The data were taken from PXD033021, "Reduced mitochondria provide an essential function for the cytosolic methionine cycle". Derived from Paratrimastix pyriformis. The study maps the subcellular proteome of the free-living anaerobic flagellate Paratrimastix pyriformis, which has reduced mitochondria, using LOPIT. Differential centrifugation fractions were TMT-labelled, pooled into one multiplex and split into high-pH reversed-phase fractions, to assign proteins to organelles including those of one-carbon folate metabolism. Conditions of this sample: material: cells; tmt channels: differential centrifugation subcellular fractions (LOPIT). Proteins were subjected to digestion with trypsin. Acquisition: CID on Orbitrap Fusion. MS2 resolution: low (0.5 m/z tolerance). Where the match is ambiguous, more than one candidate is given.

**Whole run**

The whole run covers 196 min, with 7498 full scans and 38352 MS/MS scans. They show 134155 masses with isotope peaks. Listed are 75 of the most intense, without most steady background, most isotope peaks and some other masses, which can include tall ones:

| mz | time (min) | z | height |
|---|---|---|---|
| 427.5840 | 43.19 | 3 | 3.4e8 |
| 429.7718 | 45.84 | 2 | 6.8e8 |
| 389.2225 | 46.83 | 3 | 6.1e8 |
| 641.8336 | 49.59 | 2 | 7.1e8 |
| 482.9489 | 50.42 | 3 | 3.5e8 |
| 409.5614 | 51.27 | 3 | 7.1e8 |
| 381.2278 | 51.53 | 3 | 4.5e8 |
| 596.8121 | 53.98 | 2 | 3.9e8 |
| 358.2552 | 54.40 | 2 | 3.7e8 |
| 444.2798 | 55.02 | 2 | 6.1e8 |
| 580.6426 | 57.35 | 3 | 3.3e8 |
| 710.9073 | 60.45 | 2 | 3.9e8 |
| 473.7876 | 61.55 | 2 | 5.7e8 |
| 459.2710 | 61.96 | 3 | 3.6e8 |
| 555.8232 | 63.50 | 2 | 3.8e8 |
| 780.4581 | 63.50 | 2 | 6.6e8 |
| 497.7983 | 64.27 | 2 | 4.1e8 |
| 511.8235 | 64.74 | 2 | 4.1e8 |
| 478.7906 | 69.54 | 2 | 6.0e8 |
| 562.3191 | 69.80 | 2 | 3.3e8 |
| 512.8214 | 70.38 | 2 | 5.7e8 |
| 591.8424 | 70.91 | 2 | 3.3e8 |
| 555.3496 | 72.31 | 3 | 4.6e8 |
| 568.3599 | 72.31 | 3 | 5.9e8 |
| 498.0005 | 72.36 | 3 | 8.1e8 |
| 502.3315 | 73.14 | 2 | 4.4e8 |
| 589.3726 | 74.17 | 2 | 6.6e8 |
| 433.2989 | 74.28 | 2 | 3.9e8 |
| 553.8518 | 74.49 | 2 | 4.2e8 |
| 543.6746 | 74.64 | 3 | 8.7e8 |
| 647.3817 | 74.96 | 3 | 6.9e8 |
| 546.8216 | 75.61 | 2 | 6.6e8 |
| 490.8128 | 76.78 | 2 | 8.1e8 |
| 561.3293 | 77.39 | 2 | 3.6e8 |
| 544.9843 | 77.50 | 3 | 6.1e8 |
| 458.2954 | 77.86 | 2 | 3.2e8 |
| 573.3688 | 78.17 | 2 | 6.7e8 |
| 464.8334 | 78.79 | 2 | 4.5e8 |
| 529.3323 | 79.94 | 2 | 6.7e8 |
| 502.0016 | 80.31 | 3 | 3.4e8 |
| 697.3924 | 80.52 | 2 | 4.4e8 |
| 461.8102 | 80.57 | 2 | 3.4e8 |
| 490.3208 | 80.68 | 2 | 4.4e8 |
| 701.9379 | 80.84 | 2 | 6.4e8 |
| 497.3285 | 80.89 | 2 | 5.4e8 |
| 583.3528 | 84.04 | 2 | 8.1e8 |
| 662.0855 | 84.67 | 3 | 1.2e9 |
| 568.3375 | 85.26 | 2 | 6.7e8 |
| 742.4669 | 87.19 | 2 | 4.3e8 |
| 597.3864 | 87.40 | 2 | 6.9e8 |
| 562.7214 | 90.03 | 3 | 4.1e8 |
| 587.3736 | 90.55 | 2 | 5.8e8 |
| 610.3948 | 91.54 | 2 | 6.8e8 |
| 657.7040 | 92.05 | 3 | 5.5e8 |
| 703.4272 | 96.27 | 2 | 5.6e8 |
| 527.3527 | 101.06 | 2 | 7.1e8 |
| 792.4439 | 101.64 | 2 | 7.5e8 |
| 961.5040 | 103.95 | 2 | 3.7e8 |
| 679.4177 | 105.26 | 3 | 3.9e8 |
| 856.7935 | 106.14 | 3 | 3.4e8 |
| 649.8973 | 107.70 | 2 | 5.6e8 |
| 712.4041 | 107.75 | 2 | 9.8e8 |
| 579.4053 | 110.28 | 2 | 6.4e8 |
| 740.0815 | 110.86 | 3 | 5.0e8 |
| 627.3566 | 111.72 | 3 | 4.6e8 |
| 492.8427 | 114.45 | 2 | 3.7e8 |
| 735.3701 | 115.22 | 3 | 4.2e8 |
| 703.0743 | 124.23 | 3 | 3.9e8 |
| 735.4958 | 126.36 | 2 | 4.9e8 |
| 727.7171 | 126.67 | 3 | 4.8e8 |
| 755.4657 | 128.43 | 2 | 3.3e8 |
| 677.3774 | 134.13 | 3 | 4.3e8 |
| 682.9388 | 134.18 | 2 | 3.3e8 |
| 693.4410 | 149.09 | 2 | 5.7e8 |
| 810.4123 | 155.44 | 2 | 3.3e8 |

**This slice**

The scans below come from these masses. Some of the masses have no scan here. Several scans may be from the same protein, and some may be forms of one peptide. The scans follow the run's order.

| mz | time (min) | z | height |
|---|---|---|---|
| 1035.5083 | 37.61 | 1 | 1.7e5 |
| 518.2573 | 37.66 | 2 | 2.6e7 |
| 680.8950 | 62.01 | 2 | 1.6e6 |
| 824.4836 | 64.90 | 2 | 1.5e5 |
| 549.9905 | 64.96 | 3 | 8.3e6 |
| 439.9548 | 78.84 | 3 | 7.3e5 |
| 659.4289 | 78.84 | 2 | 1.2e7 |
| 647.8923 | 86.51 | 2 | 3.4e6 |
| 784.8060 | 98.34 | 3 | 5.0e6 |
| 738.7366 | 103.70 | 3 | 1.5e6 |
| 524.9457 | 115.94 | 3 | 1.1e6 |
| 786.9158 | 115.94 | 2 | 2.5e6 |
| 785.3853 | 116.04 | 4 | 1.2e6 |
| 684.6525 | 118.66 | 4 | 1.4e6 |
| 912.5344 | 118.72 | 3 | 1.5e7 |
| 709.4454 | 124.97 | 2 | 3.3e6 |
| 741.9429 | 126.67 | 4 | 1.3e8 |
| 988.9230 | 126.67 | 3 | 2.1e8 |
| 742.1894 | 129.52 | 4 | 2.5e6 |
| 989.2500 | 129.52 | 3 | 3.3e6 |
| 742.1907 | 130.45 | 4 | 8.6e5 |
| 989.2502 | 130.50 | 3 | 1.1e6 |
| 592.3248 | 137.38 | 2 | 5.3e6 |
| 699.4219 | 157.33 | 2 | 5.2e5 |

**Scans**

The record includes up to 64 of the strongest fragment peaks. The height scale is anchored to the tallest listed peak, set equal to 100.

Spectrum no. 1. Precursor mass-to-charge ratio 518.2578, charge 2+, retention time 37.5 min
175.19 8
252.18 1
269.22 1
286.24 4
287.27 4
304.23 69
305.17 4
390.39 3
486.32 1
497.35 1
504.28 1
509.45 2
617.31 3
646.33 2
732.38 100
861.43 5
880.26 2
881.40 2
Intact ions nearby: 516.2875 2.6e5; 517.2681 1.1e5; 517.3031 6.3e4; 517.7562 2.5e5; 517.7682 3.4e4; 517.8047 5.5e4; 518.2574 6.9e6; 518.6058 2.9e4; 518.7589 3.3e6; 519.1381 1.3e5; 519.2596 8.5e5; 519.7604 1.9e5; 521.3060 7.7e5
Fragment ions:
175.19 → y_1 +R
304.23 → y_2 +E
390.39 → b_1 +[+229.1629]-C[+57.0215]
504.28 → b_3 +GG
617.31 → b_4 +I
732.38 → b_5 +D
861.43 → b_6 +E
486.32 → b_3-H2O
509.45 → precursor-H2O++
Candidates:
1) [+229.1629]-C[+57.0215]GGIDER - almost certain, 99%
Source protein: Elongation factor 1-alpha (PAPYR_8223, A0ABQ8UB07)

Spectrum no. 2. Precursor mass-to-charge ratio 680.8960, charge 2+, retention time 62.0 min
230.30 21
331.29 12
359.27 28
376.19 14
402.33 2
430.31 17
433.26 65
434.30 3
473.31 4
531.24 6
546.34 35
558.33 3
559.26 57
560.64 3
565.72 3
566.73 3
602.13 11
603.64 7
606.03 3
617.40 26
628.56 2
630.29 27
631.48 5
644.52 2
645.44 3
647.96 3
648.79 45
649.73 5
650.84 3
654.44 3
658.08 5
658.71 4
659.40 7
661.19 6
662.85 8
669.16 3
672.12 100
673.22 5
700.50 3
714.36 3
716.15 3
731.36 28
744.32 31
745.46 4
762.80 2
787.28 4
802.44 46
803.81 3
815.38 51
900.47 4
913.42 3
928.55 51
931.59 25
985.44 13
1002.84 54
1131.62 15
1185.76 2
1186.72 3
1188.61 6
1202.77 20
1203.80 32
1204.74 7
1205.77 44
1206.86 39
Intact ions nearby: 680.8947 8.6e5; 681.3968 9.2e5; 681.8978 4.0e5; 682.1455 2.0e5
Fragment ions:
376.19 → y_1 +K[+229.1629]
433.26 → y_2 +G
546.34 → y_3 +I
617.40 → y_4 +A
731.36 → y_5 +N
802.44 → y_6 +A
931.59 → y_7 +E
430.31 → b_2 +[+229.1629]-EA
559.26 → b_3 +E
630.29 → b_4 +A
744.32 → b_5 +N
815.38 → b_6 +A
928.55 → b_7 +I
985.44 → b_8 +G
714.36 → y_5-NH3
913.42 → y_7-H2O
331.29 → a_1
531.24 → a_3
900.47 → a_7
359.27 → b_1 or y_1-NH3
672.12 → precursor-H2O++
434.30 → y_2 isotope
631.48 → b_4 isotope
745.46 → b_5 isotope
Candidates:
1) [+229.1629]-EAEANAIGK[+229.1629] - almost certain, 99%
Source protein: Elongation factor 1-alpha (PAPYR_8223, A0ABQ8UB07)

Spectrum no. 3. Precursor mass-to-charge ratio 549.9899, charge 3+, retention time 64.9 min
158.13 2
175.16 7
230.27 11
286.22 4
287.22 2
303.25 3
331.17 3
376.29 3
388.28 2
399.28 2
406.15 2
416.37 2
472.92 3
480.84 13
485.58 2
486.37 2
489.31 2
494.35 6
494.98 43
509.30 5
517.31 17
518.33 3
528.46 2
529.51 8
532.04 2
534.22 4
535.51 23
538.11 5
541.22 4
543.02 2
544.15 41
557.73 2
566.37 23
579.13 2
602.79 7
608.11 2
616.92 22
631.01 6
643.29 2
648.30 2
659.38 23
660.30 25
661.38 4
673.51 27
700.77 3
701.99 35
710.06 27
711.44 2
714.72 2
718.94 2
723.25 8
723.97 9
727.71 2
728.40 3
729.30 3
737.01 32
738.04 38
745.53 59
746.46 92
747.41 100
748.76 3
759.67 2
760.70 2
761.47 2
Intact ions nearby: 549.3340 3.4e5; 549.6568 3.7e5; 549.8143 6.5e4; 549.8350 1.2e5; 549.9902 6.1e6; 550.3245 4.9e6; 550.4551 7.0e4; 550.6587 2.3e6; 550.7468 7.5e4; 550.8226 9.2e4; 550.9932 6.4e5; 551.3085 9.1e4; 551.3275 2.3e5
Fragment ions:
175.16 → y_1 +R
660.30 → y_6
509.30 → y_7++ +K[+229.1629]
566.37 → y_8++ +N
659.38 → y_10++ +GE
331.17 → b_1 +[+229.1629]-T
517.31 → b_3 +GE
494.98 → b_5++ +NK[+229.1629]
616.92 → b_7++ +PF
673.51 → b_8++ +L
701.99 → b_9++ +G
544.15 → precursor-H2O+++
518.33 → b_3 isotope
661.38 → y_6 isotope
Candidates:
1) [+229.1629]-TGENK[+229.1629]PFLGAR - almost certain, 99%
Source protein: Elongation factor 1-alpha (PAPYR_8223, A0ABQ8UB07)

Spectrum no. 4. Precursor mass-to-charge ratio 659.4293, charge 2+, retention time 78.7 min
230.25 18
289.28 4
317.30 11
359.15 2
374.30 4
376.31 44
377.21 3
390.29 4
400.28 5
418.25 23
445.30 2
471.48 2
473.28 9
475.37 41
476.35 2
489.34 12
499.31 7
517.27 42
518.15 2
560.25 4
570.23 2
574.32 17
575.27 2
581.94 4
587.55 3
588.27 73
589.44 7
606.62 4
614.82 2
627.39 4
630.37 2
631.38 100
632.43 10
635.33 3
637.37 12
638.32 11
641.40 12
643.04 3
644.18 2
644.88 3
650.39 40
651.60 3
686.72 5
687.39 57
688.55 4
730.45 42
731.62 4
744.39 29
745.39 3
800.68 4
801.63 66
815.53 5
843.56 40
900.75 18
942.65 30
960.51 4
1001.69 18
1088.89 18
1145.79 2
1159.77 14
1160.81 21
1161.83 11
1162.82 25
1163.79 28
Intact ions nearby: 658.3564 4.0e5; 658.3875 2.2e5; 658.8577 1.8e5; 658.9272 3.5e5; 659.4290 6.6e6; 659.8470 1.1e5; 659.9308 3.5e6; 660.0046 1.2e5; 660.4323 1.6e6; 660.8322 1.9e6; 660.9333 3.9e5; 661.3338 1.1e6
Fragment ions:
376.31 → y_1 +K[+229.1629]
475.37 → y_2 +V
574.32 → y_3 +V
631.38 → y_4 +G
730.45 → y_5 +V
801.63 → y_6 +A
900.75 → y_7 +V
1001.69 → y_8 +T
317.30 → b_1 +[+229.1629]-S
418.25 → b_2 +T
517.27 → b_3 +V
588.27 → b_4 +A
687.39 → b_5 +V
744.39 → b_6 +G
843.56 → b_7 +V
942.65 → b_8 +V
359.15 → y_1-NH3
400.28 → b_2-H2O
499.31 → b_3-H2O
570.23 → b_4-H2O
289.28 → a_1
390.29 → a_2
489.34 → a_3
815.53 → a_7
650.39 → precursor-H2O++
377.21 → y_1 isotope
476.35 → y_2 isotope
518.15 → b_3 isotope
575.27 → y_3 isotope
589.44 → b_4 isotope
632.43 → y_4 isotope
688.55 → b_5 isotope
731.62 → y_5 isotope
745.39 → b_6 isotope
Candidates:
1) [+229.1629]-STVAVGVVK[+229.1629] - almost certain, 99%
Source protein: Elongation factor 1-alpha (PAPYR_8223, A0ABQ8UB07)

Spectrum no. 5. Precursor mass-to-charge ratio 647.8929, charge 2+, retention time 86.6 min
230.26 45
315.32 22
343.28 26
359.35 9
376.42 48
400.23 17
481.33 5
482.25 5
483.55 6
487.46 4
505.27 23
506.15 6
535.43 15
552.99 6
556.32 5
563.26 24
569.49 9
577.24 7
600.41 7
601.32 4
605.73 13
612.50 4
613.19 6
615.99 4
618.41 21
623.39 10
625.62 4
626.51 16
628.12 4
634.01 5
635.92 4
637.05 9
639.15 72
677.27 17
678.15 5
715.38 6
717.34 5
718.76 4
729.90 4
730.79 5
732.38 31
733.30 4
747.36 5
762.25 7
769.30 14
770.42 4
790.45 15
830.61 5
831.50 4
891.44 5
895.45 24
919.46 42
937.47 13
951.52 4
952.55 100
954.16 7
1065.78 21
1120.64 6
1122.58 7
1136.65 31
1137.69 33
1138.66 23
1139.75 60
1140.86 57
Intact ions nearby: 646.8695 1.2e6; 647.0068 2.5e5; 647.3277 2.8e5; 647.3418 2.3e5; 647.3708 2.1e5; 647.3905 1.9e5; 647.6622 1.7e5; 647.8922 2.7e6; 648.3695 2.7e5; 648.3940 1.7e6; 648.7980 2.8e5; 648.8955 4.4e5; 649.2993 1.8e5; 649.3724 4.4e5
Fragment ions:
376.42 → y_1 +K[+229.1629]
505.27 → y_2 +E
618.41 → y_3 +L
732.38 → y_4 +N
895.45 → y_5 +Y
952.55 → y_6 +G
343.28 → b_1 +[+229.1629]-I
400.23 → b_2 +G
563.26 → b_3 +Y
677.27 → b_4 +N
790.45 → b_5 +L
919.46 → b_6 +E
600.41 → y_3-H2O
715.38 → y_4-NH3
315.32 → a_1
535.43 → a_3
891.44 → a_6
639.15 → precursor-H2O++
506.15 → y_2 isotope
678.15 → b_4 isotope
733.30 → y_4 isotope
Candidates:
1) [+229.1629]-IGYNLEK[+229.1629] - almost certain, 99%
Source protein: Elongation factor 1-alpha (PAPYR_8223, A0ABQ8UB07)

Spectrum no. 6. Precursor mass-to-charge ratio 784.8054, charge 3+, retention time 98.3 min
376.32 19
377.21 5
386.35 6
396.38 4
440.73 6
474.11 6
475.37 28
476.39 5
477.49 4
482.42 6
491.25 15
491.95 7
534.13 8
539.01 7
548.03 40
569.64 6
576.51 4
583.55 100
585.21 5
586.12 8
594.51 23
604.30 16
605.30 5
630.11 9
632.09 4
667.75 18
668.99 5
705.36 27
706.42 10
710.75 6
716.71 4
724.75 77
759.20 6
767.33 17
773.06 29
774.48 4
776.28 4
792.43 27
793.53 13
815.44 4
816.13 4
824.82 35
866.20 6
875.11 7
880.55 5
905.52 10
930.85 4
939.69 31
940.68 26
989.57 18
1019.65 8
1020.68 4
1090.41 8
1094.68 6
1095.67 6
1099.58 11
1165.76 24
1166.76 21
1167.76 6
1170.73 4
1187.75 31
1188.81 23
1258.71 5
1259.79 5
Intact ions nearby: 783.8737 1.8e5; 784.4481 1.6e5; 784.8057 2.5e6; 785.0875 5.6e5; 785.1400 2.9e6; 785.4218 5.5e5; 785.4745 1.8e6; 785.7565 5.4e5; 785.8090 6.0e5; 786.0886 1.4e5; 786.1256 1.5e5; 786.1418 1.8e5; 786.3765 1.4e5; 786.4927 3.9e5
Fragment ions:
376.32 → y_1 +K[+229.1629]
475.37 → y_2 +V
604.30 → y_3 +E
705.36 → y_4 +T
792.43 → y_5 +S
905.52 → y_6 +L
1019.65 → y_7 +N
1187.75 → y_9 +PA
594.51 → y_9++
1258.71 → y_10 +A
630.11 → y_10++
386.35 → b_1 +[+229.1629]-R
767.33 → b_5
880.55 → b_6 +I
440.73 → b_6++
491.25 → b_7++ +T
1094.68 → b_8 +I
548.03 → b_8++
1165.76 → b_9 +A
583.55 → b_9++
632.09 → b_10++ +P
667.75 → b_11++ +A
724.75 → b_12++ +N
824.82 → b_14++ +LS
875.11 → b_15++ +T
939.69 → b_16++ +E
774.48 → y_5-H2O
377.21 → y_1 isotope
476.39 → y_2 isotope
605.30 → y_3 isotope
706.42 → y_4 isotope
1020.68 → y_7 isotope
1095.67 → b_8 isotope
1166.76 → b_9 isotope
1188.81 → y_9 isotope
1259.79 → y_10 isotope
Candidates:
1) [+229.1629]-RPGQVITIAPANLSTEVK[+229.1629] - almost certain, 99%
Source protein: Elongation factor 1-alpha (PAPYR_8223, A0ABQ8UB07)

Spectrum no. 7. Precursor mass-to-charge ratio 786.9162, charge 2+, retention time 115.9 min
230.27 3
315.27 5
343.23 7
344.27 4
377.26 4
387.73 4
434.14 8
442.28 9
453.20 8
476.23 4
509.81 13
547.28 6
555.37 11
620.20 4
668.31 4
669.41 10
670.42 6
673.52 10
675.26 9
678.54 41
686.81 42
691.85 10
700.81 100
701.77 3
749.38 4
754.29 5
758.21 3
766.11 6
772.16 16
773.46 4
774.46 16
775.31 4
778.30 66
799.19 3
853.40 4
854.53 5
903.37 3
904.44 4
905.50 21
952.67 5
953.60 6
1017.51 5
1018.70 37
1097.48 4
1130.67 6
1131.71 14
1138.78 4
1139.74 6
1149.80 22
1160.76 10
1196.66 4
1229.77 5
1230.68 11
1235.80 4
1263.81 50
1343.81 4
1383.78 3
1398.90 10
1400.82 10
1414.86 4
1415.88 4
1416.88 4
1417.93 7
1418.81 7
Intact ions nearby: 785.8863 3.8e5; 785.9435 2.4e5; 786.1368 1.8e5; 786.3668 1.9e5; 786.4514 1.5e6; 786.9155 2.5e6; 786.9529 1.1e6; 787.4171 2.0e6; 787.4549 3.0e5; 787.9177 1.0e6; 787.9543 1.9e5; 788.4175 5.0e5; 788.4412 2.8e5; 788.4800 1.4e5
Fragment ions:
555.37 → y_5
668.31 → y_6 +I
1097.48 → y_10
1196.66 → y_11 +V
377.26 → b_1 +[+229.1629]-F
476.23 → b_2 +V
547.28 → b_3 +A
675.26 → b_4 +Q
774.46 → b_5 +V
905.50 → b_6 +M
1018.70 → b_7 +I
1149.80 → b_8 +M
1263.81 → b_9 +N
1400.82 → b_10 +H
700.81 → b_10++
1131.71 → b_8-H2O
1383.78 → b_10-NH3
1235.80 → a_9
778.30 → precursor-H2O++
775.31 → b_5 isotope
Candidates:
1) [+229.1629]-FVAQVMIMNHPG - almost certain, 99%
Source protein: Elongation factor 1-alpha (PAPYR_8223, A0ABQ8UB07)

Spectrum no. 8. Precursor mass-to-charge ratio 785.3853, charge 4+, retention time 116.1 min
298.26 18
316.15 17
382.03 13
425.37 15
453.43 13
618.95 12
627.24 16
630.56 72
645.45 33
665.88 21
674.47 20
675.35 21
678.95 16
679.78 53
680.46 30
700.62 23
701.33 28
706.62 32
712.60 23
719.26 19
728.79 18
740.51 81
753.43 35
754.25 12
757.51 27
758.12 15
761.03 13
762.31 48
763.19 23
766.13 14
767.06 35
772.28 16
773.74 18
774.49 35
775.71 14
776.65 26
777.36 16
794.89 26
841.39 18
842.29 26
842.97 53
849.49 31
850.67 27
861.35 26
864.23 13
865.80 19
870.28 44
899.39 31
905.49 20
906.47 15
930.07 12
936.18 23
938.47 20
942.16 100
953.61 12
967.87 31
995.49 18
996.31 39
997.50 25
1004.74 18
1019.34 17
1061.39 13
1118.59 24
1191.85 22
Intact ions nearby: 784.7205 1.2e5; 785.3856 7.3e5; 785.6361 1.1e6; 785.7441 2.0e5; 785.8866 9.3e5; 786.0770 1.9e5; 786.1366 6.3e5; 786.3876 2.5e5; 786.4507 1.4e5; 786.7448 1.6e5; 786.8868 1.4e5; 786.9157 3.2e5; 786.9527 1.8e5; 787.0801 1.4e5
Against scan 7, this peptide measures about 1565.69 Da heavier. Shared peaks include scan 7's b_4, b_5 and b_6.
Fragment ions:
316.15 → y_2 +C[+57.0215]H
740.51 → y_6
841.39 → y_7 +T
1118.59 → y_9 +NY
728.79 → y_12++ +IHS
870.28 → y_15++ +PGE
938.47 → y_16++ +H
1061.39 → y_18++ +MN
675.35 → b_4
774.49 → b_5 +V
905.49 → b_6 +M
842.29 → b_13++
899.39 → b_14++ +I
967.87 → b_15++ +H
645.45 → b_15+++
712.60 → b_17+++ +SN
767.06 → b_18+++ +Y
942.16 → b_23+++
757.51 → b_5-NH3
995.49 → y_17++ or b_24+++
906.47 → b_6 isotope
Candidates:
1) [+229.1629]-FVAQVMIMNHPGEIHSNYTPVLDC[+57.0215]H - almost certain, 99%
Source protein: Elongation factor 1-alpha (PAPYR_8223, A0ABQ8UB07)

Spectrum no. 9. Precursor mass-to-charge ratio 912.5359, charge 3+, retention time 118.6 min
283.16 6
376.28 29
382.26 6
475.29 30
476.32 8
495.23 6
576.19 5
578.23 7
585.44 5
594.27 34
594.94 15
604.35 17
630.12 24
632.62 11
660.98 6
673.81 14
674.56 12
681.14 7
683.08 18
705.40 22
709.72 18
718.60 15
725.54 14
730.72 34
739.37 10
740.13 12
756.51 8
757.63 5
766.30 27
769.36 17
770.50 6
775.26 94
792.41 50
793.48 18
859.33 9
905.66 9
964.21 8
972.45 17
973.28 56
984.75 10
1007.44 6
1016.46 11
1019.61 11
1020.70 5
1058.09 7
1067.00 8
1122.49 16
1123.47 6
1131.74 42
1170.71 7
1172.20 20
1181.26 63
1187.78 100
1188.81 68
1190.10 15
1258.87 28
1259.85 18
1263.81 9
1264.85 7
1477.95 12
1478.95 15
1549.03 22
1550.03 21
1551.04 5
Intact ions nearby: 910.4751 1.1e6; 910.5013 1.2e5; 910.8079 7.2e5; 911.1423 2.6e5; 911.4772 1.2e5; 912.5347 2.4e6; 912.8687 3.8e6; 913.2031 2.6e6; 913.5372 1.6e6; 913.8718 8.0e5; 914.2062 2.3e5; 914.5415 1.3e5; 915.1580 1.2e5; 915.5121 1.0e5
Against scan 6, this peptide measures about 383.19 Da heavier. Recurring here: that scan's y_4, y_5, y_6, y_7, y_9, y_9++, y_10 and y_10++. Moved by the same mass, divided by the ion's charge: that scan's b_1 to 769.36 (b_7 here), b_6 to 1263.81 (b_12 here), b_6++ to 632.62 (b_12++ here), b_7++ to 683.08 (b_13++ here), b_8 to 1477.95 (b_14 here).
Fragment ions:
376.28 → y_1 +K[+229.1629]
475.29 → y_2 +V
604.35 → y_3 +E
705.40 → y_4 +T
792.41 → y_5 +S
905.66 → y_6 +L
1019.61 → y_7 +N
1187.78 → y_9 +PA
594.27 → y_9++
1258.87 → y_10 +A
630.12 → y_10++
769.36 → b_7
1263.81 → b_12
632.62 → b_12++
683.08 → b_13++ +T
1477.95 → b_14 +I
739.37 → b_14++
1549.03 → b_15 +A
775.26 → b_15++
859.33 → b_17++ +PA
972.45 → b_19++ +NL
1016.46 → b_20++ +S
1170.71 → y_9-NH3
673.81 → b_13-H2O++
476.32 → y_2 isotope
770.50 → b_7 isotope
1020.70 → y_7 isotope
1188.81 → y_9 isotope
1259.85 → y_10 isotope
1264.85 → b_12 isotope
1550.03 → b_15 isotope
Candidates:
1) VETGILRPGQVITIAPANLSTEVK[+229.1629] - almost certain, 99%
Source protein: Elongation factor 1-alpha (PAPYR_8223, A0ABQ8UB07)

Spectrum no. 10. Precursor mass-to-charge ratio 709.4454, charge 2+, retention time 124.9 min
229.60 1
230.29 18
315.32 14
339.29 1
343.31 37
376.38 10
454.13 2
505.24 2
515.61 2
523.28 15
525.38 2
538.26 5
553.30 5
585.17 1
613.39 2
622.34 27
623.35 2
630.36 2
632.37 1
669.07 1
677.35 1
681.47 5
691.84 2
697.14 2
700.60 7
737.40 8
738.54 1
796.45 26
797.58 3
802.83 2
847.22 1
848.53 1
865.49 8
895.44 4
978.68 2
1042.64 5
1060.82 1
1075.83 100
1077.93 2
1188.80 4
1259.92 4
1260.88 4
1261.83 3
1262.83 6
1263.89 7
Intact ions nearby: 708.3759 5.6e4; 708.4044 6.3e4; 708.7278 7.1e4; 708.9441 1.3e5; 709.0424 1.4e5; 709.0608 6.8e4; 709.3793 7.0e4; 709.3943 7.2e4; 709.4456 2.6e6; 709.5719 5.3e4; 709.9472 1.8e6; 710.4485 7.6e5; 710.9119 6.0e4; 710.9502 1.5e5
Fragment ions:
376.38 → y_1 +K[+229.1629]
523.28 → y_2 +F
622.34 → y_3 +V
737.40 → y_4 +D
865.49 → y_5 +Q
1075.83 → y_7 +PI
538.26 → y_7++
343.31 → b_1 +[+229.1629]-L
553.30 → b_3 +PI
681.47 → b_4 +Q
796.45 → b_5 +D
895.44 → b_6 +V
1042.64 → b_7 +F
505.24 → y_2-H2O
315.32 → a_1
700.60 → precursor-H2O++
623.35 → y_3 isotope
738.54 → y_4 isotope
797.58 → b_5 isotope
Candidates:
1) [+229.1629]-LPIQDVFK[+229.1629] - almost certain, 99%
Source protein: Elongation factor 1-alpha (PAPYR_8223, A0ABQ8UB07)

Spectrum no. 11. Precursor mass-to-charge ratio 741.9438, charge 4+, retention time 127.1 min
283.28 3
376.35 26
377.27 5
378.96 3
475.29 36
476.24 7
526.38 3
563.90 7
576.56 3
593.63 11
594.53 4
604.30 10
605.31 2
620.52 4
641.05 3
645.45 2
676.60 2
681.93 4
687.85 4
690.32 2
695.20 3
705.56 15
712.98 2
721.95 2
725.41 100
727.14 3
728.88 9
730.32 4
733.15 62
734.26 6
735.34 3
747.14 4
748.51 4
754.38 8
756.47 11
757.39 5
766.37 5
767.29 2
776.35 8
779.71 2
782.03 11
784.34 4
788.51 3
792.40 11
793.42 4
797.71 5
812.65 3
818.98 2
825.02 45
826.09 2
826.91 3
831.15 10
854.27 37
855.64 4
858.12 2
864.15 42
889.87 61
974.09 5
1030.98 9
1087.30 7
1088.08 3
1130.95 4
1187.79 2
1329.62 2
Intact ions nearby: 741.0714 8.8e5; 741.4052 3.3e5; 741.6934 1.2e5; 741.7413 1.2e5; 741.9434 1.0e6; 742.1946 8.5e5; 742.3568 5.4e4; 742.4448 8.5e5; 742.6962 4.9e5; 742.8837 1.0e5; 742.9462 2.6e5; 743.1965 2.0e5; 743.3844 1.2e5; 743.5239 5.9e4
Against scan 9, the neutral mass is about 229.16 Da heavier. Recurring here: that scan's y_1, y_2, y_3, y_4 and y_5. Shifted by that mass, divided by the ion's charge: scan 9's b_12++ to 747.14, b_14++ to 854.27, b_15++ to 889.87, b_19++ to 1087.30.
Fragment ions:
376.35 → y_1 +K[+229.1629]
475.29 → y_2 +V
604.30 → y_3 +E
705.56 → y_4 +T
792.40 → y_5 +S
690.32 → b_11++
747.14 → b_12++ +I
854.27 → b_14++ +TI
889.87 → b_15++ +A
1030.98 → b_18++ +PAN
1087.30 → b_19++ +L
728.88 → y_12-NH3++
377.27 → y_1 isotope
476.24 → y_2 isotope
605.31 → y_3 isotope
Candidates:
1) [+229.1629]-VETGILRPGQVITIAPANLSTEVK[+229.1629] - almost certain, 99%
Source protein: Elongation factor 1-alpha (PAPYR_8223, A0ABQ8UB07)

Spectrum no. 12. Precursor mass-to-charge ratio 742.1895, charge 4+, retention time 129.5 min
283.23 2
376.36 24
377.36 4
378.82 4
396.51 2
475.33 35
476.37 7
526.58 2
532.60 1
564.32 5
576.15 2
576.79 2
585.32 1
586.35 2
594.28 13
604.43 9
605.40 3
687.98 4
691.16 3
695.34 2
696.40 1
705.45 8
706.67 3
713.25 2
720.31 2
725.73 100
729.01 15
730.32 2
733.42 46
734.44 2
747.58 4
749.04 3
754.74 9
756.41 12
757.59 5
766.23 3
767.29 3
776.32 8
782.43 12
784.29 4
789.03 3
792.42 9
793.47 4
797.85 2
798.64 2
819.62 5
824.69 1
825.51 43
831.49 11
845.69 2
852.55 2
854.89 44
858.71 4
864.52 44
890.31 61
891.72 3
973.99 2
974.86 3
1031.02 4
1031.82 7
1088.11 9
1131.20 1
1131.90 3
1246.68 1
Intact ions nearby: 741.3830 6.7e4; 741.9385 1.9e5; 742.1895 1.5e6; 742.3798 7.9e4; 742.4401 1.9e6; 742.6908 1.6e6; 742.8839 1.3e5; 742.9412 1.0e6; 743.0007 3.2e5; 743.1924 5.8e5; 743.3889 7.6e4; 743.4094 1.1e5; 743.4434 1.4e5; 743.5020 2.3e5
Compared with scan 11, this peptide measures about 0.98 Da heavier. Recurring here: scan 11's b_12++, b_15++, b_18++, y_1, y_2, y_3, y_4 and y_5.
Fragment ions:
376.36 → y_1 +K[+229.1629]
475.33 → y_2 +V
604.43 → y_3 +E
705.45 → y_4 +T
792.42 → y_5 +S
594.28 → y_9++
747.58 → b_12++
854.89 → b_14++ +TI
890.31 → b_15++ +A
973.99 → b_17++ +PA
1031.02 → b_18++ +N
1088.11 → b_19++ +L
789.03 → b_13-H2O++
377.36 → y_1 isotope
476.37 → y_2 isotope
605.40 → y_3 isotope
Candidates:
1) [+229.1629]-VETGILRPGQ[+0.9840]VITIAPANLSTEVK[+229.1629] - highly likely, 90%
Source protein: Elongation factor 1-alpha (PAPYR_8223, A0ABQ8UB07)

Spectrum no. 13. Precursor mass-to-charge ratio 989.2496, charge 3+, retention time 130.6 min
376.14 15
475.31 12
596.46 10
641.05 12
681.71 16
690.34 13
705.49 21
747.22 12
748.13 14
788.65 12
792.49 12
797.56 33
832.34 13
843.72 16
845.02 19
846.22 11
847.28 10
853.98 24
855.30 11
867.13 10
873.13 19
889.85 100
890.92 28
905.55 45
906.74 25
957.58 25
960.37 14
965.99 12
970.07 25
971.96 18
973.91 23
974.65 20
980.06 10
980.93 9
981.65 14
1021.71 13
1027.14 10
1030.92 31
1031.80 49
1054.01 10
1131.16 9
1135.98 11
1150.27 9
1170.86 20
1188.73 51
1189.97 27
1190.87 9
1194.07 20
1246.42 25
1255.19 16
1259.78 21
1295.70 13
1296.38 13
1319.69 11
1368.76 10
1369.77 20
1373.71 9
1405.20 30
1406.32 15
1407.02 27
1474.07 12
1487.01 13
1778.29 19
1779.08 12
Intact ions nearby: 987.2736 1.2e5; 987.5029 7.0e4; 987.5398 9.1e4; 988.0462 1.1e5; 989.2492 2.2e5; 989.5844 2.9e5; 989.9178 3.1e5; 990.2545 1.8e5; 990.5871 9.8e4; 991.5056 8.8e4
Same neutral mass as scan 12, in a different charge state. A modification may sit on another residue here, which would move the fragments between the two sites. Recurring here: that scan's b_12++, b_15++, b_17++, b_18++, y_2, y_4 and y_5.
Fragment ions:
475.31 → y_2 +VK[+229.1629]
705.49 → y_4 +TE
792.49 → y_5 +S
905.55 → y_6 +L
1188.73 → y_9 +PAN[+0.9840]
1259.78 → y_10 +A
843.72 → y_14++
1255.19 → y_22++
1319.69 → y_23++ +E
641.05 → b_10++
747.22 → b_12++ +VI
797.56 → b_13++ +T
853.98 → b_14++ +I
889.85 → b_15++ +A
973.91 → b_17++ +PA
1030.92 → b_18++ +N[+0.9840]
1131.16 → b_20++ +LS
1246.42 → b_22++ +TE
1295.70 → b_23++ +V
981.65 → b_7-NH3
788.65 → b_13-H2O++
906.74 → y_6 isotope
Candidates:
1) [+229.1629]-VETGILRPGQVITIAPAN[+0.9840]LSTEVK[+229.1629] - almost certain, 98%
Source protein: Elongation factor 1-alpha (PAPYR_8223, A0ABQ8UB07)

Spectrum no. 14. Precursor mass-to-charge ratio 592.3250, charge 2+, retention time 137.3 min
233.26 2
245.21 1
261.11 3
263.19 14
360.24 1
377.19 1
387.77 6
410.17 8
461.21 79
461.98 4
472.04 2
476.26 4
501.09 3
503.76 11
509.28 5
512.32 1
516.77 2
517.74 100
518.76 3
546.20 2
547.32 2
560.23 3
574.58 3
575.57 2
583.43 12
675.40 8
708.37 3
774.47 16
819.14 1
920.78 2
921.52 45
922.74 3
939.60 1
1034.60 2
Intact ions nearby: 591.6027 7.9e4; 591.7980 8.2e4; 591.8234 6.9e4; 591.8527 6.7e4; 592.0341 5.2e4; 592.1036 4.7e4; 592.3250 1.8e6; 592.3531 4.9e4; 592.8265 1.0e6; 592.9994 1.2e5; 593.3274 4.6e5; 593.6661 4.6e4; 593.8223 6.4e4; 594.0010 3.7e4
Against scan 7, this peptide measures about 389.18 Da lighter. Recurring here: scan 7's b_2, b_3, b_4 and b_5. Shifted by that mass: scan 7's y_10 to 708.37 (y_6 here).
Fragment ions:
263.19 → y_2 +IM
410.17 → y_3 +M[+15.9949]
509.28 → y_4 +V
708.37 → y_6 +AQ
476.26 → b_2 +[+229.1629]-FV
547.32 → b_3 +A
675.40 → b_4 +Q
774.47 → b_5 +V
921.52 → b_6 +M[+15.9949]
1034.60 → b_7 +I
583.43 → precursor-H2O++
Candidates:
1) [+229.1629]-FVAQVM[+15.9949]IM - almost certain, 99%
Source protein: Elongation factor 1-alpha (PAPYR_8223, A0ABQ8UB07)

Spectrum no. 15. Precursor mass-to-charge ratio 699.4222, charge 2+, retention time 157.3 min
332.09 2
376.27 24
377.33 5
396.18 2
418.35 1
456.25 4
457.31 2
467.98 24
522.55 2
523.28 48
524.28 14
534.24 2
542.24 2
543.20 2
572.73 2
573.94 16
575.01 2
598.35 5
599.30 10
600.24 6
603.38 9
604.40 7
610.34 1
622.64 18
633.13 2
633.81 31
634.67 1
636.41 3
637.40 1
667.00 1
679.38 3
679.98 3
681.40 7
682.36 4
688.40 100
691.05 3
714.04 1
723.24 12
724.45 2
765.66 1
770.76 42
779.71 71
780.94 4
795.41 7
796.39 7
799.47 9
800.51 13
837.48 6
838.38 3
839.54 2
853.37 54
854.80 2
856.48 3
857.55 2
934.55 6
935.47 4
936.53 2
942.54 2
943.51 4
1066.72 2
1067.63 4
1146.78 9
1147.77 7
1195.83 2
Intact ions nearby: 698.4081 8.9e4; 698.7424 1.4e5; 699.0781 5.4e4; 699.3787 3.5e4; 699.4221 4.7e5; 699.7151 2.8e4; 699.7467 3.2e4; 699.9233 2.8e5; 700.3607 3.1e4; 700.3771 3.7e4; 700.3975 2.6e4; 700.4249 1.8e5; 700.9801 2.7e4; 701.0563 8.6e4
Fragment ions:
542.24 → y_5
599.30 → y_6 +G
795.41 → y_8 +PV
942.54 → y_9 +F
456.25 → b_2 +[+229.1629]-II
603.38 → b_3 +F
799.47 → b_5 +PV
856.48 → b_6 +G
681.40 → y_7-NH3
457.31 → b_2 isotope
Candidates:
1) [+229.1629]-IIFPVGPIQAN - more likely than not, 65%
2) other - less likely, 35%
Source protein: MBL fold metallo-hydrolase (PAPYR_2316, A0ABQ8UWY1), if the peptide is right

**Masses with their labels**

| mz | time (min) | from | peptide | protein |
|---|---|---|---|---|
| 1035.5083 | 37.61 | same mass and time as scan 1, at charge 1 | [+229.1629]-C[+57.0215]GGIDER | Elongation factor 1-alpha (A0ABQ8UB07) |
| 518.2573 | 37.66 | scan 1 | [+229.1629]-C[+57.0215]GGIDER | Elongation factor 1-alpha (A0ABQ8UB07) |
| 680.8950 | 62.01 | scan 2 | [+229.1629]-EAEANAIGK[+229.1629] | Elongation factor 1-alpha (A0ABQ8UB07) |
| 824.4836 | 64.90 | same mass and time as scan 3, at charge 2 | [+229.1629]-TGENK[+229.1629]PFLGAR | Elongation factor 1-alpha (A0ABQ8UB07) |
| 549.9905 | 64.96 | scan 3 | [+229.1629]-TGENK[+229.1629]PFLGAR | Elongation factor 1-alpha (A0ABQ8UB07) |
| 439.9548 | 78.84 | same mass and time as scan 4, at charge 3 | [+229.1629]-STVAVGVVK[+229.1629] | Elongation factor 1-alpha (A0ABQ8UB07) |
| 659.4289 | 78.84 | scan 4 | [+229.1629]-STVAVGVVK[+229.1629] | Elongation factor 1-alpha (A0ABQ8UB07) |
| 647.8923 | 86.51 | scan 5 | [+229.1629]-IGYNLEK[+229.1629] | Elongation factor 1-alpha (A0ABQ8UB07) |
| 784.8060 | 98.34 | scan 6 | [+229.1629]-RPGQVITIAPANLSTEVK[+229.1629] | Elongation factor 1-alpha (A0ABQ8UB07) |
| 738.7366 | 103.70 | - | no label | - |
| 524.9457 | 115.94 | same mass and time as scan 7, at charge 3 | [+229.1629]-FVAQVMIMNHPG | Elongation factor 1-alpha (A0ABQ8UB07) |
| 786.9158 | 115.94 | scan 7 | [+229.1629]-FVAQVMIMNHPG | Elongation factor 1-alpha (A0ABQ8UB07) |
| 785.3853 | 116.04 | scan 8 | [+229.1629]-FVAQVMIMNHPGEIHSNYTPVLDC[+57.0215]H | Elongation factor 1-alpha (A0ABQ8UB07) |
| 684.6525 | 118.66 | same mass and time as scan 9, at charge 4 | VETGILRPGQVITIAPANLSTEVK[+229.1629] | Elongation factor 1-alpha (A0ABQ8UB07) |
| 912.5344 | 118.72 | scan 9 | VETGILRPGQVITIAPANLSTEVK[+229.1629] | Elongation factor 1-alpha (A0ABQ8UB07) |
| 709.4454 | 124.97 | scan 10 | [+229.1629]-LPIQDVFK[+229.1629] | Elongation factor 1-alpha (A0ABQ8UB07) |
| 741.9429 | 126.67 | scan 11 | [+229.1629]-VETGILRPGQVITIAPANLSTEVK[+229.1629] | Elongation factor 1-alpha (A0ABQ8UB07) |
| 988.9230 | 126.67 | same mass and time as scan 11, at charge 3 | [+229.1629]-VETGILRPGQVITIAPANLSTEVK[+229.1629] | Elongation factor 1-alpha (A0ABQ8UB07) |
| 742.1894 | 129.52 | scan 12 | [+229.1629]-VETGILRPGQ[+0.9840]VITIAPANLSTEVK[+229.1629] | Elongation factor 1-alpha (A0ABQ8UB07) |
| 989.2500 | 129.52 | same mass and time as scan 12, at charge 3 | [+229.1629]-VETGILRPGQ[+0.9840]VITIAPANLSTEVK[+229.1629] | Elongation factor 1-alpha (A0ABQ8UB07) |
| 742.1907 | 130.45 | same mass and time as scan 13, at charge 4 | [+229.1629]-VETGILRPGQVITIAPAN[+0.9840]LSTEVK[+229.1629] | Elongation factor 1-alpha (A0ABQ8UB07) |
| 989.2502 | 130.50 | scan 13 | [+229.1629]-VETGILRPGQVITIAPAN[+0.9840]LSTEVK[+229.1629] | Elongation factor 1-alpha (A0ABQ8UB07) |
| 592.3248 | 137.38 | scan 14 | [+229.1629]-FVAQVM[+15.9949]IM | Elongation factor 1-alpha (A0ABQ8UB07) |
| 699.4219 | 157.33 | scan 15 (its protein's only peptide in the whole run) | [+229.1629]-IIFPVGPIQAN (uncertain) | MBL fold metallo-hydrolase (A0ABQ8UWY1), if the peptide is right (rests on one peptide) |

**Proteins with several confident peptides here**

- Scans 1, 2, 3, 4, 5, 6, 7, 8, 9, 10, 11, 12, 13 and 14: 11 peptides of Elongation factor 1-alpha (PAPYR_8223, A0ABQ8UB07). These scans cover residues 31-37, 43-51, 164-174, 189-195, 244-251, 263-286, 336-360 and 427-435 of its 455 residues.